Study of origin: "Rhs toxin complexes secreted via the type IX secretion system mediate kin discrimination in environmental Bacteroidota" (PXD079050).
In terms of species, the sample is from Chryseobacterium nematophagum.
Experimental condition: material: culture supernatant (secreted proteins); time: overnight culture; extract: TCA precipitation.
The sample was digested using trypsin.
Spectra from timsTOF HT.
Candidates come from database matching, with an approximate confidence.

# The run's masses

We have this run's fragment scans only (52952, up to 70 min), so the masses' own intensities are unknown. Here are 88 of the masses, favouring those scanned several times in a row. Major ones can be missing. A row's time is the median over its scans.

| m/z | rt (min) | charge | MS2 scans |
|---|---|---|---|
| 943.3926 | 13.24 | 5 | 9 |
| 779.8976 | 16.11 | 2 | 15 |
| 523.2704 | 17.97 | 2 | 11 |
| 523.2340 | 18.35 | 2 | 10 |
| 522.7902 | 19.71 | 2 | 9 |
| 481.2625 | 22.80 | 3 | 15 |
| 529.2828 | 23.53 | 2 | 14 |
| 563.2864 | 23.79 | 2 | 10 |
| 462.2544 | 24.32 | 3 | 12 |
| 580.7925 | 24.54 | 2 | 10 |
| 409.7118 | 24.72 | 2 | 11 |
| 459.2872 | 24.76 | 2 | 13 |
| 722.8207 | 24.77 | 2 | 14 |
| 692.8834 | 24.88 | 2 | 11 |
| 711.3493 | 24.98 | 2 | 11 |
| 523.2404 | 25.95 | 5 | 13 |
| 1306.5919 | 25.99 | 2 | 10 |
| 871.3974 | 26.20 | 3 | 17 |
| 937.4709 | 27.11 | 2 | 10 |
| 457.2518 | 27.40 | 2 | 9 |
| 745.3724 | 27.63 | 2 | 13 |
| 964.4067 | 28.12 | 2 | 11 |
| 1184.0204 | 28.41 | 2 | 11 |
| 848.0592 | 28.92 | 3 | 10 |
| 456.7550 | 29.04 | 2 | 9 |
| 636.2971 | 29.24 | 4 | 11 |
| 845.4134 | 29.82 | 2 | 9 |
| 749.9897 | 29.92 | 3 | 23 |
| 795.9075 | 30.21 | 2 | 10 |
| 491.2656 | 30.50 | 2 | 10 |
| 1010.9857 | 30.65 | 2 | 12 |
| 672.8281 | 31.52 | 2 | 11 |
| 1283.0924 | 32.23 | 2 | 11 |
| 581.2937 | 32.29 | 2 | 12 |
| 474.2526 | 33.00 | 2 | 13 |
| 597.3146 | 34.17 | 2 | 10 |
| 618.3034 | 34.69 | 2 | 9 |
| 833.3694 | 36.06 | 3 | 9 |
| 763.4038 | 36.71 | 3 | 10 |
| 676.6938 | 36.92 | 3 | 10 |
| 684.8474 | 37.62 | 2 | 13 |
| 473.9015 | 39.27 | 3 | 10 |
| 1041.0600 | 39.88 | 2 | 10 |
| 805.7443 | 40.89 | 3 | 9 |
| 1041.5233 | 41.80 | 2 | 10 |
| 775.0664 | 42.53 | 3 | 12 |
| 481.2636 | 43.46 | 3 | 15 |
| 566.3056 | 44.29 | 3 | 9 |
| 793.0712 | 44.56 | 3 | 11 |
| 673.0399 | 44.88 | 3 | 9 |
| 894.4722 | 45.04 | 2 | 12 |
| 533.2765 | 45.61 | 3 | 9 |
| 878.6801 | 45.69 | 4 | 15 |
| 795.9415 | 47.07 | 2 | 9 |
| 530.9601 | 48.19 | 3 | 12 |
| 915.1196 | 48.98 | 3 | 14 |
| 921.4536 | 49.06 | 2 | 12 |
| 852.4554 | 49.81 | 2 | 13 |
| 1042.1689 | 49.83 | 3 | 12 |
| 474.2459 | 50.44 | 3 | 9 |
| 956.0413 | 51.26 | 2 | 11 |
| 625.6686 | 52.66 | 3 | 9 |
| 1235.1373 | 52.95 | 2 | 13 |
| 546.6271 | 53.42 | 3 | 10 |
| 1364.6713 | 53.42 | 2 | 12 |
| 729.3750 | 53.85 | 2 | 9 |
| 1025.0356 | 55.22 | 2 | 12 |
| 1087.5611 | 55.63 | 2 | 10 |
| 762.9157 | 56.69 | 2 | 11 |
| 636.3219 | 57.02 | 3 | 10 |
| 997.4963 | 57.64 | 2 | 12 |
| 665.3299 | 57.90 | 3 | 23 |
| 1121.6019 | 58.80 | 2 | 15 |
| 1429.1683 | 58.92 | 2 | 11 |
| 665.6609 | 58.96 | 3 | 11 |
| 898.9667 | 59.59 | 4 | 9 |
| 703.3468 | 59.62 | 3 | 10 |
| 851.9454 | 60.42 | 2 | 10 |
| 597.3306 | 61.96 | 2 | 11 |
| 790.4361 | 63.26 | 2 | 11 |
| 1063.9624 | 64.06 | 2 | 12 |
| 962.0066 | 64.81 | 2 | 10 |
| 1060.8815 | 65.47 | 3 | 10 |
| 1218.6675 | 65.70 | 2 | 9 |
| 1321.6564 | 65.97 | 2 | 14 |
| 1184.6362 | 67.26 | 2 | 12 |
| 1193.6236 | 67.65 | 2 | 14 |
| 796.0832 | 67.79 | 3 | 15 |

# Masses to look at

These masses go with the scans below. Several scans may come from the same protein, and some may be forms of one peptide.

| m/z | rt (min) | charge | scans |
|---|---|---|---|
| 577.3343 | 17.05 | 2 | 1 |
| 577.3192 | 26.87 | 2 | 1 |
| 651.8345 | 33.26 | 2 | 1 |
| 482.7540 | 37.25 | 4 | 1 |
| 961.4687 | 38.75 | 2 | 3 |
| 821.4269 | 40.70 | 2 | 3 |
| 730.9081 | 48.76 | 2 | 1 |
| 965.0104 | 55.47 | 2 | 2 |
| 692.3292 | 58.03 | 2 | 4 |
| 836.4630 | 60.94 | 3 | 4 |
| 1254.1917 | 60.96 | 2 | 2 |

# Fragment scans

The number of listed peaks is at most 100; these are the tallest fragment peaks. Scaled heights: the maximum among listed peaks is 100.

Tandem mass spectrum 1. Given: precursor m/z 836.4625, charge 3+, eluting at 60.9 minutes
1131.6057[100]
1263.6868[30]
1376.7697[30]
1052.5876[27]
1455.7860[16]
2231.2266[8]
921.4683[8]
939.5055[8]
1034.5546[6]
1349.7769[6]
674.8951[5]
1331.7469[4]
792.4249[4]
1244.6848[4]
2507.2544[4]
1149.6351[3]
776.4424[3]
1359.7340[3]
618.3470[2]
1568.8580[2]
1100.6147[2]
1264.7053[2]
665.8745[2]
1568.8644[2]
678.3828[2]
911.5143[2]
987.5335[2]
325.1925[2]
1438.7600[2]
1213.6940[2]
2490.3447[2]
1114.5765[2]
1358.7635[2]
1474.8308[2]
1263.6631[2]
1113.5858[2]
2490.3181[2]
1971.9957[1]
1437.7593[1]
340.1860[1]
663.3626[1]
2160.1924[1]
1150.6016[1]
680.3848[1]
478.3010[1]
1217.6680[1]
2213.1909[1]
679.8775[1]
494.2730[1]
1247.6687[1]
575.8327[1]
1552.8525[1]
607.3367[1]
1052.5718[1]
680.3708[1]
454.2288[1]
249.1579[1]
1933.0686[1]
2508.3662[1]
ID: YIANLGHGILPNIPLENAEAFIK [0.99]
From: Uroporphyrinogen decarboxylase (hemE, A0A3M7LEF6)
Fragment matches: a2 249.1579, int(PLE) 340.1860, int(PLEN) 454.2288, y4 478.3010, y6 678.3828, y12²⁺ 679.8775, b13-NH3²⁺ 680.3708, y12²⁺ iso1 680.3848, y7 792.4249, a9 911.5143, y8 921.4683, b9 939.5055, y9 1034.5546, b10 1052.5876, y10-H2O 1113.5858, y10-NH3 1114.5765, y10 1131.6057, b11 1149.6351, y11 1244.6848, b12 1263.6868, b13-H2O 1358.7635, b13-NH3 1359.7340, b13 1376.7697, y13-H2O 1437.7593, y13-NH3 1438.7600, y13 1455.7860, y14 1568.8644, y18 1933.0686, y20 2160.1924, y21-H2O 2213.1909, y21 2231.2266

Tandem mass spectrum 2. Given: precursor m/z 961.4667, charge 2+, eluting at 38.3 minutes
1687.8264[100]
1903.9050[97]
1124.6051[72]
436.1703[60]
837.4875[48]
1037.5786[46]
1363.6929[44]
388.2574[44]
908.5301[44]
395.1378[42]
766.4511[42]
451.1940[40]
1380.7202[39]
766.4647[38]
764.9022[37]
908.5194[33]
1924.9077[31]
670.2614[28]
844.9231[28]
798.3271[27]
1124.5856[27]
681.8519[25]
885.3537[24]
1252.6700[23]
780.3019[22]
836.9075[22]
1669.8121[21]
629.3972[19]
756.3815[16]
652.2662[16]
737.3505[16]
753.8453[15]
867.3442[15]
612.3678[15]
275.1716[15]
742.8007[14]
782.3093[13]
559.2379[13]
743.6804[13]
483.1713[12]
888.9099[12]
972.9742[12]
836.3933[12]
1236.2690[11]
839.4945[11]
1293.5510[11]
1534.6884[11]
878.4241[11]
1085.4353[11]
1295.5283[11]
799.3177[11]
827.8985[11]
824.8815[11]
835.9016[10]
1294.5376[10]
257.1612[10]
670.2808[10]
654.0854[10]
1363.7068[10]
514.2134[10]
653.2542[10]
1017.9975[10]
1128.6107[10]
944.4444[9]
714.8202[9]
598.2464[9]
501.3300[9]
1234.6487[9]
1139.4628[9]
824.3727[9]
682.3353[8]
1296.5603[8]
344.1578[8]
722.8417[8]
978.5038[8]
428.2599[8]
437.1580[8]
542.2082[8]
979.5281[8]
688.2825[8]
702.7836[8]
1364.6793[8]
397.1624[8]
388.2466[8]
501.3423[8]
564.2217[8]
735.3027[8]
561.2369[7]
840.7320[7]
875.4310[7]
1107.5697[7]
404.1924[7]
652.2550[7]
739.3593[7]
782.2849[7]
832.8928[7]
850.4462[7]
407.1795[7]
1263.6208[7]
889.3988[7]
ID: SFC[Carbamidomethyl]FQQSEAAHQLLQK [0.99]
From: Uroporphyrinogen decarboxylase (hemE, A0A3M7LEF6)
Fragment matches: y2-H2O 257.1612, y2 275.1716, int(QQS) 344.1578, y3 388.2574, b3 395.1378, int(FQQ) 404.1924, y4 501.3423, a4 514.2134, b4 542.2082, int(C[Carbamidomethyl]FQQ) 564.2217, y5-NH3 612.3678, y5 629.3972, b5-H2O 652.2550, b5 670.2614, y12-H2O²⁺ 681.8519, b12-NH3²⁺ 702.7836, y6 766.4511, b6-H2O 780.3019, b6 798.3271, b14²⁺ 824.3727, b14²⁺ iso1 824.8815, y14-NH3²⁺ 835.9016, y7 837.4875, b7-H2O 867.3442, b7 885.3537, y8 908.5301, y9 1037.5786, b9 1085.4353, y10-NH3 1107.5697, y10 1124.6051, b10-NH3 1139.4628, y11-H2O 1234.6487, y11 1252.6700, b11 1293.5510, y12-NH3 1363.6929, y12 1380.7202, b13 1534.6884, y14-H2O 1669.8121, y14 1687.8264

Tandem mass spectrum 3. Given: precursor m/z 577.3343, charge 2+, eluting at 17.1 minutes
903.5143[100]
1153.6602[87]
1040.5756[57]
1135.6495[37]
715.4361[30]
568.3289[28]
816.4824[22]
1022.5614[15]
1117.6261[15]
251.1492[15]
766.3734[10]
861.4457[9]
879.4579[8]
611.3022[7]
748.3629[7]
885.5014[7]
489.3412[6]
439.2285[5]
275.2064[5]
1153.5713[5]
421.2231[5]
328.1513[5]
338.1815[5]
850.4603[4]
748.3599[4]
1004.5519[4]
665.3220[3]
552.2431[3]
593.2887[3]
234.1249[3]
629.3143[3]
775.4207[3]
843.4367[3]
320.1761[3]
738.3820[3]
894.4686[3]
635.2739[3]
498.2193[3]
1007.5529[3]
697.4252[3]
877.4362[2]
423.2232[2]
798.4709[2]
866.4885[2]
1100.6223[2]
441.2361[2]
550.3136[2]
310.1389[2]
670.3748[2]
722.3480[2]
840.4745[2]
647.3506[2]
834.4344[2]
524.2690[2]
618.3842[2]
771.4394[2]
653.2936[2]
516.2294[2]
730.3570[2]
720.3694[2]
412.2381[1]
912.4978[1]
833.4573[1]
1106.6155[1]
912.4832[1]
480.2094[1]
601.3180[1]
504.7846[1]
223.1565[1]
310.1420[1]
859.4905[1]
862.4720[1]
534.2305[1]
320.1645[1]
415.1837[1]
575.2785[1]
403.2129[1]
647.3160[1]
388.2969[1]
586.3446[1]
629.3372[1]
ID: LHSTPETIKK [0.99]
From: Uroporphyrinogen decarboxylase (hemE, A0A3M7LEF6)
Fragment matches: a2 223.1565, b2 251.1492, y2 275.2064, int(TPE-H2O) 310.1389, b3-H2O 320.1761, int(TPE) 328.1513, b3 338.1815, y3 388.2969, int(STPE) 415.1837, b4-H2O 421.2231, b4 439.2285, int(PETI) 441.2361, y4 489.3412, precursor-H2O²⁺ 568.3289, y5 618.3842, b6-H2O 647.3160, b6 665.3220, y6-H2O 697.4252, y6 715.4361, a7 738.3820, b7-H2O 748.3629, b7 766.3734, y7-H2O 798.4709, y7 816.4824, b8-H2O 861.4457, b8 879.4579, y8-H2O 885.5014, y8 903.5143, b9 1007.5529, y9-H2O 1022.5614, y9 1040.5756, precursor 1153.6602

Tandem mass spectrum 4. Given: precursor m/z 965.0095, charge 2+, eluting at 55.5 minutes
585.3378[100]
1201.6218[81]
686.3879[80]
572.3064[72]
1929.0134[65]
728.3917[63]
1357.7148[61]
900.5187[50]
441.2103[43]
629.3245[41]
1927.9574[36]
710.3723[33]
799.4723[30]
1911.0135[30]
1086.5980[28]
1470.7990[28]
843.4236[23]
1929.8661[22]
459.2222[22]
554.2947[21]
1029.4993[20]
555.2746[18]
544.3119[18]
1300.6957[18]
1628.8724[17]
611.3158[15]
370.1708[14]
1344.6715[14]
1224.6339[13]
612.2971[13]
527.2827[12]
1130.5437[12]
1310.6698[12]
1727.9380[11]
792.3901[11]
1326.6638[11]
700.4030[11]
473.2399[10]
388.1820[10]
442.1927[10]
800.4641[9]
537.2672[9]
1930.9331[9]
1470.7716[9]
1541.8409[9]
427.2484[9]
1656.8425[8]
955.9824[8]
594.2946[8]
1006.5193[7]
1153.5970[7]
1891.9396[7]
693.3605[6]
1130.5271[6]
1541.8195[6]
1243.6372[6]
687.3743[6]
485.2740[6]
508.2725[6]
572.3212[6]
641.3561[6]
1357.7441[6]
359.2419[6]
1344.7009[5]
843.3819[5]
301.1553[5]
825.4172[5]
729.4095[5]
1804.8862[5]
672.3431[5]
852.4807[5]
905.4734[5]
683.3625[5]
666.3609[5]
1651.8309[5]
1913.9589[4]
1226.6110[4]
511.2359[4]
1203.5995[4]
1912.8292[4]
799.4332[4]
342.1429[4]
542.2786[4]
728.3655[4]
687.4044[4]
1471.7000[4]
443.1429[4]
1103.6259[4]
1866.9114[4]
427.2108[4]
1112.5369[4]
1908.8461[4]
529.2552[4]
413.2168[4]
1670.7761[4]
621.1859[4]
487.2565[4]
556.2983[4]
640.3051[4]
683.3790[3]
ID: SNVSALGVDWTITPELAR [0.99]
From: Uroporphyrinogen decarboxylase (hemE, A0A3M7LEF6)
Fragment matches: b3 301.1553, y3 359.2419, b4-H2O 370.1708, b4 388.1820, b5-H2O 441.2103, b5-NH3 442.1927, b5 459.2222, a6 544.3119, b6-H2O 554.2947, b6-NH3 555.2746, b6 572.3064, y5 585.3378, b7-H2O 611.3158, b7-NH3 612.2971, b7 629.3245, y6 686.3879, a8 700.4030, b8 728.3917, y7 799.4723, b9-H2O 825.4172, b9 843.4236, y8 900.5187, b10 1029.4993, y9 1086.5980, b11-H2O 1112.5369, b11 1130.5437, y10 1201.6218, b12-NH3 1226.6110, b12 1243.6372, y11 1300.6957, b13-H2O 1326.6638, b13 1344.6715, y12 1357.7148, y13 1470.7990, y14 1541.8409, y15 1628.8724, y16 1727.9380, precursor 1929.0134

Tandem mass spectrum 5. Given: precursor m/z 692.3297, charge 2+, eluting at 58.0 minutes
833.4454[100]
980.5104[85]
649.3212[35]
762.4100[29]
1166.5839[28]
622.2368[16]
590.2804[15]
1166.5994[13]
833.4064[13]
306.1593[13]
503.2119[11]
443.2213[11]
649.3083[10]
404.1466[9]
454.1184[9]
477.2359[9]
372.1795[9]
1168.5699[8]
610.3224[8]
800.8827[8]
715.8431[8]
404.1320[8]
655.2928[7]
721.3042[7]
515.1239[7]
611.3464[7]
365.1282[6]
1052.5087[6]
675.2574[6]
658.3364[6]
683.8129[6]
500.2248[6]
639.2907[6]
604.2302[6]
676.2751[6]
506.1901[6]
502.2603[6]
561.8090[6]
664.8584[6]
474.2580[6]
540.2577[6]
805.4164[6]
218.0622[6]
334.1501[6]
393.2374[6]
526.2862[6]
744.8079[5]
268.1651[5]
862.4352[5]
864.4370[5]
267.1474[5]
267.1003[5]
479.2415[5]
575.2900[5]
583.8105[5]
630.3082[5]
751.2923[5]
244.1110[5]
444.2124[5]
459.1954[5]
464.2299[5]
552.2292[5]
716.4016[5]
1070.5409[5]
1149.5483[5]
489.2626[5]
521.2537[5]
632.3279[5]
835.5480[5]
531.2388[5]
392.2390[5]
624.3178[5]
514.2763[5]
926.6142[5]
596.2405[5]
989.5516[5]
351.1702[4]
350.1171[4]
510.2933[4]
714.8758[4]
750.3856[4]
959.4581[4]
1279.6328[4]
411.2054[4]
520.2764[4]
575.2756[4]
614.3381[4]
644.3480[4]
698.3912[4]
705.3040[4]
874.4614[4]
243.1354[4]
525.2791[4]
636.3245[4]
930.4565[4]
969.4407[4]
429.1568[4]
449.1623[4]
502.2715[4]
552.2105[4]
ID: GC[Carbamidomethyl]WFALEEMIK [0.99]
From: Uroporphyrinogen decarboxylase (hemE, A0A3M7LEF6)
Fragment matches: b2 218.0622, int(LE) 243.1354, b3 404.1320, y4-H2O 502.2715, y4 520.2764, y9-NH3²⁺ 575.2900, y9²⁺ 583.8105, b5-H2O 604.2302, b5 622.2368, y5 649.3212, y10-NH3²⁺ 655.2928, precursor-NH3²⁺ 683.8129, y6 762.4100, y7 833.4454, y8 980.5104, y9-NH3 1149.5483, y9 1166.5839

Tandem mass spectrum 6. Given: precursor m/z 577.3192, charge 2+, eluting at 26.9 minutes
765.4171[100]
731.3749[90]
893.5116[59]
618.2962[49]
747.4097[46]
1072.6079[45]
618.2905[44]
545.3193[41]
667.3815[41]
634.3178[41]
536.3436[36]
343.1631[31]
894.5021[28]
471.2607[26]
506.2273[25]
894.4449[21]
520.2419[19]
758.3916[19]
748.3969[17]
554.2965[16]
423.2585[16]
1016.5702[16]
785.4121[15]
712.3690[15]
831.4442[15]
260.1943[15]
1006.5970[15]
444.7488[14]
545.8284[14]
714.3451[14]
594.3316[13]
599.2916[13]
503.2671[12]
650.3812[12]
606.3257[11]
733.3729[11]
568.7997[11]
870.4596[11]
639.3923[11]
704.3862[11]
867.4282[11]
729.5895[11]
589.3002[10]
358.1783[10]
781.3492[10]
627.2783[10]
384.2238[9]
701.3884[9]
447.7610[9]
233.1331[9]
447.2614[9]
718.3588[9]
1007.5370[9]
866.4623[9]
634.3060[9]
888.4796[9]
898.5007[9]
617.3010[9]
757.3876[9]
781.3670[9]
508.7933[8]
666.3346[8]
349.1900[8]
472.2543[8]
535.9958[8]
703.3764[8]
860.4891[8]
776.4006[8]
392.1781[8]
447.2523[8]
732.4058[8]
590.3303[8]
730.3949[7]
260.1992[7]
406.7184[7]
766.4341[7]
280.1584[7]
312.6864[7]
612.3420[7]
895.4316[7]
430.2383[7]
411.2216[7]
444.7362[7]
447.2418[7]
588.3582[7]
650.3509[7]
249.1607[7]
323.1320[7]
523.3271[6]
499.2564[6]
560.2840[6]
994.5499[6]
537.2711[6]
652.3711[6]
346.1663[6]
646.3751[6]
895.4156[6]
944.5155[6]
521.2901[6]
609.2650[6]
ID: M[Oxidation]IKNDLYLK [0.99]
From: Uroporphyrinogen decarboxylase (hemE, A0A3M7LEF6)
Fragment matches: a2 233.1331, y2 260.1992, int(NDL) 343.1631, y3 423.2585, y7²⁺ 447.2614, y7²⁺ iso1 447.7610, int(IKND) 471.2607, b4 503.2671, int(NDLY) 506.2273, y4 536.3436, precursor-CH4SO²⁺ 545.3193, b5-CH4SO 554.2965, precursor-NH3²⁺ 568.7997, b5 618.2905, b6-CH4SO 667.3815, b6-NH3 714.3451, b6 731.3749, y6-H2O 747.4097, y6-NH3 748.3969, y6 765.4171, y7 893.5116, b7 894.4449, y8 1006.5970, b8 1007.5370

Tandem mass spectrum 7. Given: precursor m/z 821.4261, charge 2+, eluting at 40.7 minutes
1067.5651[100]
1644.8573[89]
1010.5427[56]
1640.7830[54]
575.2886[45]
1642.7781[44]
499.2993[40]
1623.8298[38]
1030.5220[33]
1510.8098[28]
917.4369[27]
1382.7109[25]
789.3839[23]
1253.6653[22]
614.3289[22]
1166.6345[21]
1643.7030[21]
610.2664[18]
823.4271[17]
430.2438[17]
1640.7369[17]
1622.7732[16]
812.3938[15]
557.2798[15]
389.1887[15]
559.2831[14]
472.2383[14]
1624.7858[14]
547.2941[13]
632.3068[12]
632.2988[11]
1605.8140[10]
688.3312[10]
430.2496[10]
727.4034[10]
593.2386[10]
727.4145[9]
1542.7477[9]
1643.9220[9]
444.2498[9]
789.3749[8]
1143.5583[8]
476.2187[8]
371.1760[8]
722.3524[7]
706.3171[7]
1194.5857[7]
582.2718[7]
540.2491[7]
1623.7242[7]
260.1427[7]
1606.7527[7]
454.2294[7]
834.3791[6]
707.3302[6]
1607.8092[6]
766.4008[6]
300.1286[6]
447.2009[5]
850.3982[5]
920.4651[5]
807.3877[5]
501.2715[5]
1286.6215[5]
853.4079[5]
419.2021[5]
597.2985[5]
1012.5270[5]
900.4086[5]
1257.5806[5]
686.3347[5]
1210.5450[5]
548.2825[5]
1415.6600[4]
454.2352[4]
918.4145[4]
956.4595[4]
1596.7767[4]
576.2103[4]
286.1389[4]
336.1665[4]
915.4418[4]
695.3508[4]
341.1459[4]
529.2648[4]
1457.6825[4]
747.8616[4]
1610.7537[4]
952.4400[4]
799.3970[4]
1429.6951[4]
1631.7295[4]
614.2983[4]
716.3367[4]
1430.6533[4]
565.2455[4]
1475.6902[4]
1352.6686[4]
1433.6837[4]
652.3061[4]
ID: MKESVGPWLDNPIR [0.99]
From: Uroporphyrinogen decarboxylase (hemE, A0A3M7LEF6)
Fragment matches: b2 260.1427, b3-H2O 371.1760, b3 389.1887, int(KESV) 444.2498, b4 476.2187, y4 499.2993, a5 547.2941, b5-H2O 557.2798, b5 575.2886, y5-NH3 597.2985, b6-H2O 614.2983, y5 614.3289, b6 632.3068, y6 727.4145, b8 915.4418, y8 1010.5427, y9 1067.5651, b10 1143.5583, y10 1166.6345, y11 1253.6653, b11 1257.5806, y12 1382.7109, y13 1510.8098
Probably mixed in: FGNQYLQTEEPWK, charge 2, m/z 820.40; its peaks: y3 430.2438, b4 447.2009, b5 610.2664, y5 688.3312, y6 789.3839, y7 917.4369, y8 1030.5220, b10 1210.5450

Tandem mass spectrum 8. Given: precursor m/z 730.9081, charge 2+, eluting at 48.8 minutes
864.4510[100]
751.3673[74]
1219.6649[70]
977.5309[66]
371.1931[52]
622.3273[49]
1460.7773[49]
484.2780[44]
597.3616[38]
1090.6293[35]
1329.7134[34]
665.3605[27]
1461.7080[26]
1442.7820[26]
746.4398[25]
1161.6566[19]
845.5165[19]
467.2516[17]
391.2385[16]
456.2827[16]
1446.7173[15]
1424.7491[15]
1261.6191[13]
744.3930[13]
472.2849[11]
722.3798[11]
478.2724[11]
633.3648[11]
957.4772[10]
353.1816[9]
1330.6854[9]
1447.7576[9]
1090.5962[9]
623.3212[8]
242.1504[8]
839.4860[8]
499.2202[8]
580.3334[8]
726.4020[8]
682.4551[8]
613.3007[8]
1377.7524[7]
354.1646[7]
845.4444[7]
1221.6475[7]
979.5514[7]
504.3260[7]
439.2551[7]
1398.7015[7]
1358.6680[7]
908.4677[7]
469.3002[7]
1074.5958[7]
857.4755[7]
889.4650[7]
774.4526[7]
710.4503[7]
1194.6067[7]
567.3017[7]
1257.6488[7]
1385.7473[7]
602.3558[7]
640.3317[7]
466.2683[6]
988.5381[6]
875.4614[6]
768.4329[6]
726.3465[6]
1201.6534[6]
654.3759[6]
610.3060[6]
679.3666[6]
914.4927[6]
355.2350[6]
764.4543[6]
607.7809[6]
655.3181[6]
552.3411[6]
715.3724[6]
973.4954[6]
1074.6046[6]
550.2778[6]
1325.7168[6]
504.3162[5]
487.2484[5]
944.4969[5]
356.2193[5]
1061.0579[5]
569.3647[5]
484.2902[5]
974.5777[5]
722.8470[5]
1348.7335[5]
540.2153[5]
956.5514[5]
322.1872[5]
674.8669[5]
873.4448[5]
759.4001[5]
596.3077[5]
ID: IQELLLEGSMLSK [0.99]
From: fumarylacetoacetase (fahA, A0A3M7LA29)
Fragment matches: b2 242.1504, b3-H2O 353.1816, b3-NH3 354.1646, int(ELL) 356.2193, b3 371.1931, a4 456.2827, b4-H2O 466.2683, b4-NH3 467.2516, int(ELLL) 469.3002, y4 478.2724, b4 484.2780, a5 569.3647, b5-NH3 580.3334, b5 597.3616, y6 622.3273, y12-H2O²⁺ 665.3605, a6 682.4551, b6 710.4503, y7 751.3673, b7 839.4860, y8 864.4510, y9 977.5309, y10 1090.6293, y11-H2O 1201.6534, y11 1219.6649, y12-H2O 1329.7134, y12-NH3 1330.6854

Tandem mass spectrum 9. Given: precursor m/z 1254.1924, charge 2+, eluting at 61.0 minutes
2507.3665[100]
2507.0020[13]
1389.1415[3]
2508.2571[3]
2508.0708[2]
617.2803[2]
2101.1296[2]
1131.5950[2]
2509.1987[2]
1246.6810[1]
ID: YIANLGHGILPNIPLENAEAFIK [0.60]
From: Uroporphyrinogen decarboxylase (hemE, A0A3M7LEF6), if the peptide is right
Fragment matches: y10 1131.5950, b12-NH3 1246.6810, b20 2101.1296, precursor 2507.3665

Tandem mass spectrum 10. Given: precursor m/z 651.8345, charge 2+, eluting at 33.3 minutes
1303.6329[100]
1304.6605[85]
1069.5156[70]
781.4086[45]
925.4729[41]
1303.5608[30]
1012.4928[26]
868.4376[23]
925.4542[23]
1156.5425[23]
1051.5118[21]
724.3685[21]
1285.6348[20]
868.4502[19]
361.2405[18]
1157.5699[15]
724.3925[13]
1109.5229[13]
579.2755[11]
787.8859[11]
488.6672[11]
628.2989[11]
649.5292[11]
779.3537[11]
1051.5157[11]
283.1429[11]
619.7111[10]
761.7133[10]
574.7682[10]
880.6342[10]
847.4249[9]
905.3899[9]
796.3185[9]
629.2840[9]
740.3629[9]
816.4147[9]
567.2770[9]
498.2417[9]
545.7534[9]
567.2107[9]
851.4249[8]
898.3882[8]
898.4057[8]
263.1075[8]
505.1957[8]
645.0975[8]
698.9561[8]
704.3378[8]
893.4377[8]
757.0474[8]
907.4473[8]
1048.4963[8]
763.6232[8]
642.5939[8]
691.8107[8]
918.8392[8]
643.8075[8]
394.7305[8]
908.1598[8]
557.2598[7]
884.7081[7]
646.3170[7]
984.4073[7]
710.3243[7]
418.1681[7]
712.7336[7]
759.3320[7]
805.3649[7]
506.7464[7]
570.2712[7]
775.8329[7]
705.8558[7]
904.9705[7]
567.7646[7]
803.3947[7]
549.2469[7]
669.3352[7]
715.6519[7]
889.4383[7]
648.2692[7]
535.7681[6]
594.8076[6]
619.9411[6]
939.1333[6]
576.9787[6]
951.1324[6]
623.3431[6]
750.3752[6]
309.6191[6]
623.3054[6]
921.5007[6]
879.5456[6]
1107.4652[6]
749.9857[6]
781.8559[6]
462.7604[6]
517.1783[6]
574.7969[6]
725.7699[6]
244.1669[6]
ID: not identified

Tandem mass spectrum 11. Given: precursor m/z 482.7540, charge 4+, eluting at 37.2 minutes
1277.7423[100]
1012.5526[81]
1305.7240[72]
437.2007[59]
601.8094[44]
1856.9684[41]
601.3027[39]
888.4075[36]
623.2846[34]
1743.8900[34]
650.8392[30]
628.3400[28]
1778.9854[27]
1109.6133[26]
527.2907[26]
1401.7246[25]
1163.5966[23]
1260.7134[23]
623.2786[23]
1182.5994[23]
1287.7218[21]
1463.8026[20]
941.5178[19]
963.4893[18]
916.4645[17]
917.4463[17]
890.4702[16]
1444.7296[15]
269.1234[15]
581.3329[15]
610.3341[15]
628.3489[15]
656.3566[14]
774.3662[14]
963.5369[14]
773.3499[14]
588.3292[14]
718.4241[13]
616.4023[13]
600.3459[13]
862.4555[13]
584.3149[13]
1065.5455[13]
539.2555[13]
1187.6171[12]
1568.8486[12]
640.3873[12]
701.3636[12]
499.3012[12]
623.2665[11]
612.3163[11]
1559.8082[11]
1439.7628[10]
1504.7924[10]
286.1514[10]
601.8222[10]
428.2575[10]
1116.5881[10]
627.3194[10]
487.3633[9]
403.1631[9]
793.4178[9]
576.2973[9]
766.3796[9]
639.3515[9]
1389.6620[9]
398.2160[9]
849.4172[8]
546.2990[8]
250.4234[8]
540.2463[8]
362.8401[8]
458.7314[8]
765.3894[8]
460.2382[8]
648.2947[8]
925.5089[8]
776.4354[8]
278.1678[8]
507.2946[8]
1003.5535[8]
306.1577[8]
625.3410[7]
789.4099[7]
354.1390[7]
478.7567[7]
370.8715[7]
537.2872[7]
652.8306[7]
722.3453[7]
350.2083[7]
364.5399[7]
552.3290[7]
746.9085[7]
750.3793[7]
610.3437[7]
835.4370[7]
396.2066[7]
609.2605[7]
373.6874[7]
ID: ALRGETVERPPVWMMR [0.99]
From: Uroporphyrinogen decarboxylase (hemE, A0A3M7LEF6)
Fragment matches: y2 306.1577, y3 437.2007, y7²⁺ 458.7314, a5 499.3012, b5 527.2907, b10-H2O²⁺ 546.2990, a6 600.3459, y9²⁺ 601.3027, y9²⁺ iso1 601.8094, b6-H2O 610.3341, y4 623.2786, b6 628.3400, y10²⁺ 650.8392, y11²⁺ 701.3636, y5 722.3453, y7 916.4645, b9 1012.5526, b10 1109.6133, a12 1277.7423, b12-H2O 1287.7218, b12 1305.7240, y11 1401.7246, y14 1743.8900, y15 1856.9684

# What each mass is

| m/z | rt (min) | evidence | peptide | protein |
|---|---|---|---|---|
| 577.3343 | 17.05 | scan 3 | LHSTPETIKK | hemE |
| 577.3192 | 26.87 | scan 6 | M[Oxidation]IKNDLYLK | hemE |
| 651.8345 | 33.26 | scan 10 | unknown | - |
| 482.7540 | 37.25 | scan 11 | ALRGETVERPPVWMMR | hemE |
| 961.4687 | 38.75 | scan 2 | SFC[Carbamidomethyl]FQQSEAAHQLLQK | hemE |
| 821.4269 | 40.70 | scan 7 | MKESVGPWLDNPIR | hemE |
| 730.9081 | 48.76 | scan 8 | IQELLLEGSMLSK | fahA |
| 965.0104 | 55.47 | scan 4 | SNVSALGVDWTITPELAR | hemE |
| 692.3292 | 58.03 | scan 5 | GC[Carbamidomethyl]WFALEEMIK | hemE |
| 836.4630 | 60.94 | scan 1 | YIANLGHGILPNIPLENAEAFIK | hemE |
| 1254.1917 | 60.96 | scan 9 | YIANLGHGILPNIPLENAEAFIK (uncertain) | hemE, if the peptide is right |

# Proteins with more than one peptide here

- Scans 1, 2, 3, 4, 5, 6, 7 and 11: 8 peptides of Uroporphyrinogen decarboxylase (hemE, A0A3M7LEF6). These scans cover residues 1-25, 88-101, 166-181, 243-271, 289-298 and 312-334 of its 343 residues. Scan 9 may belong here too.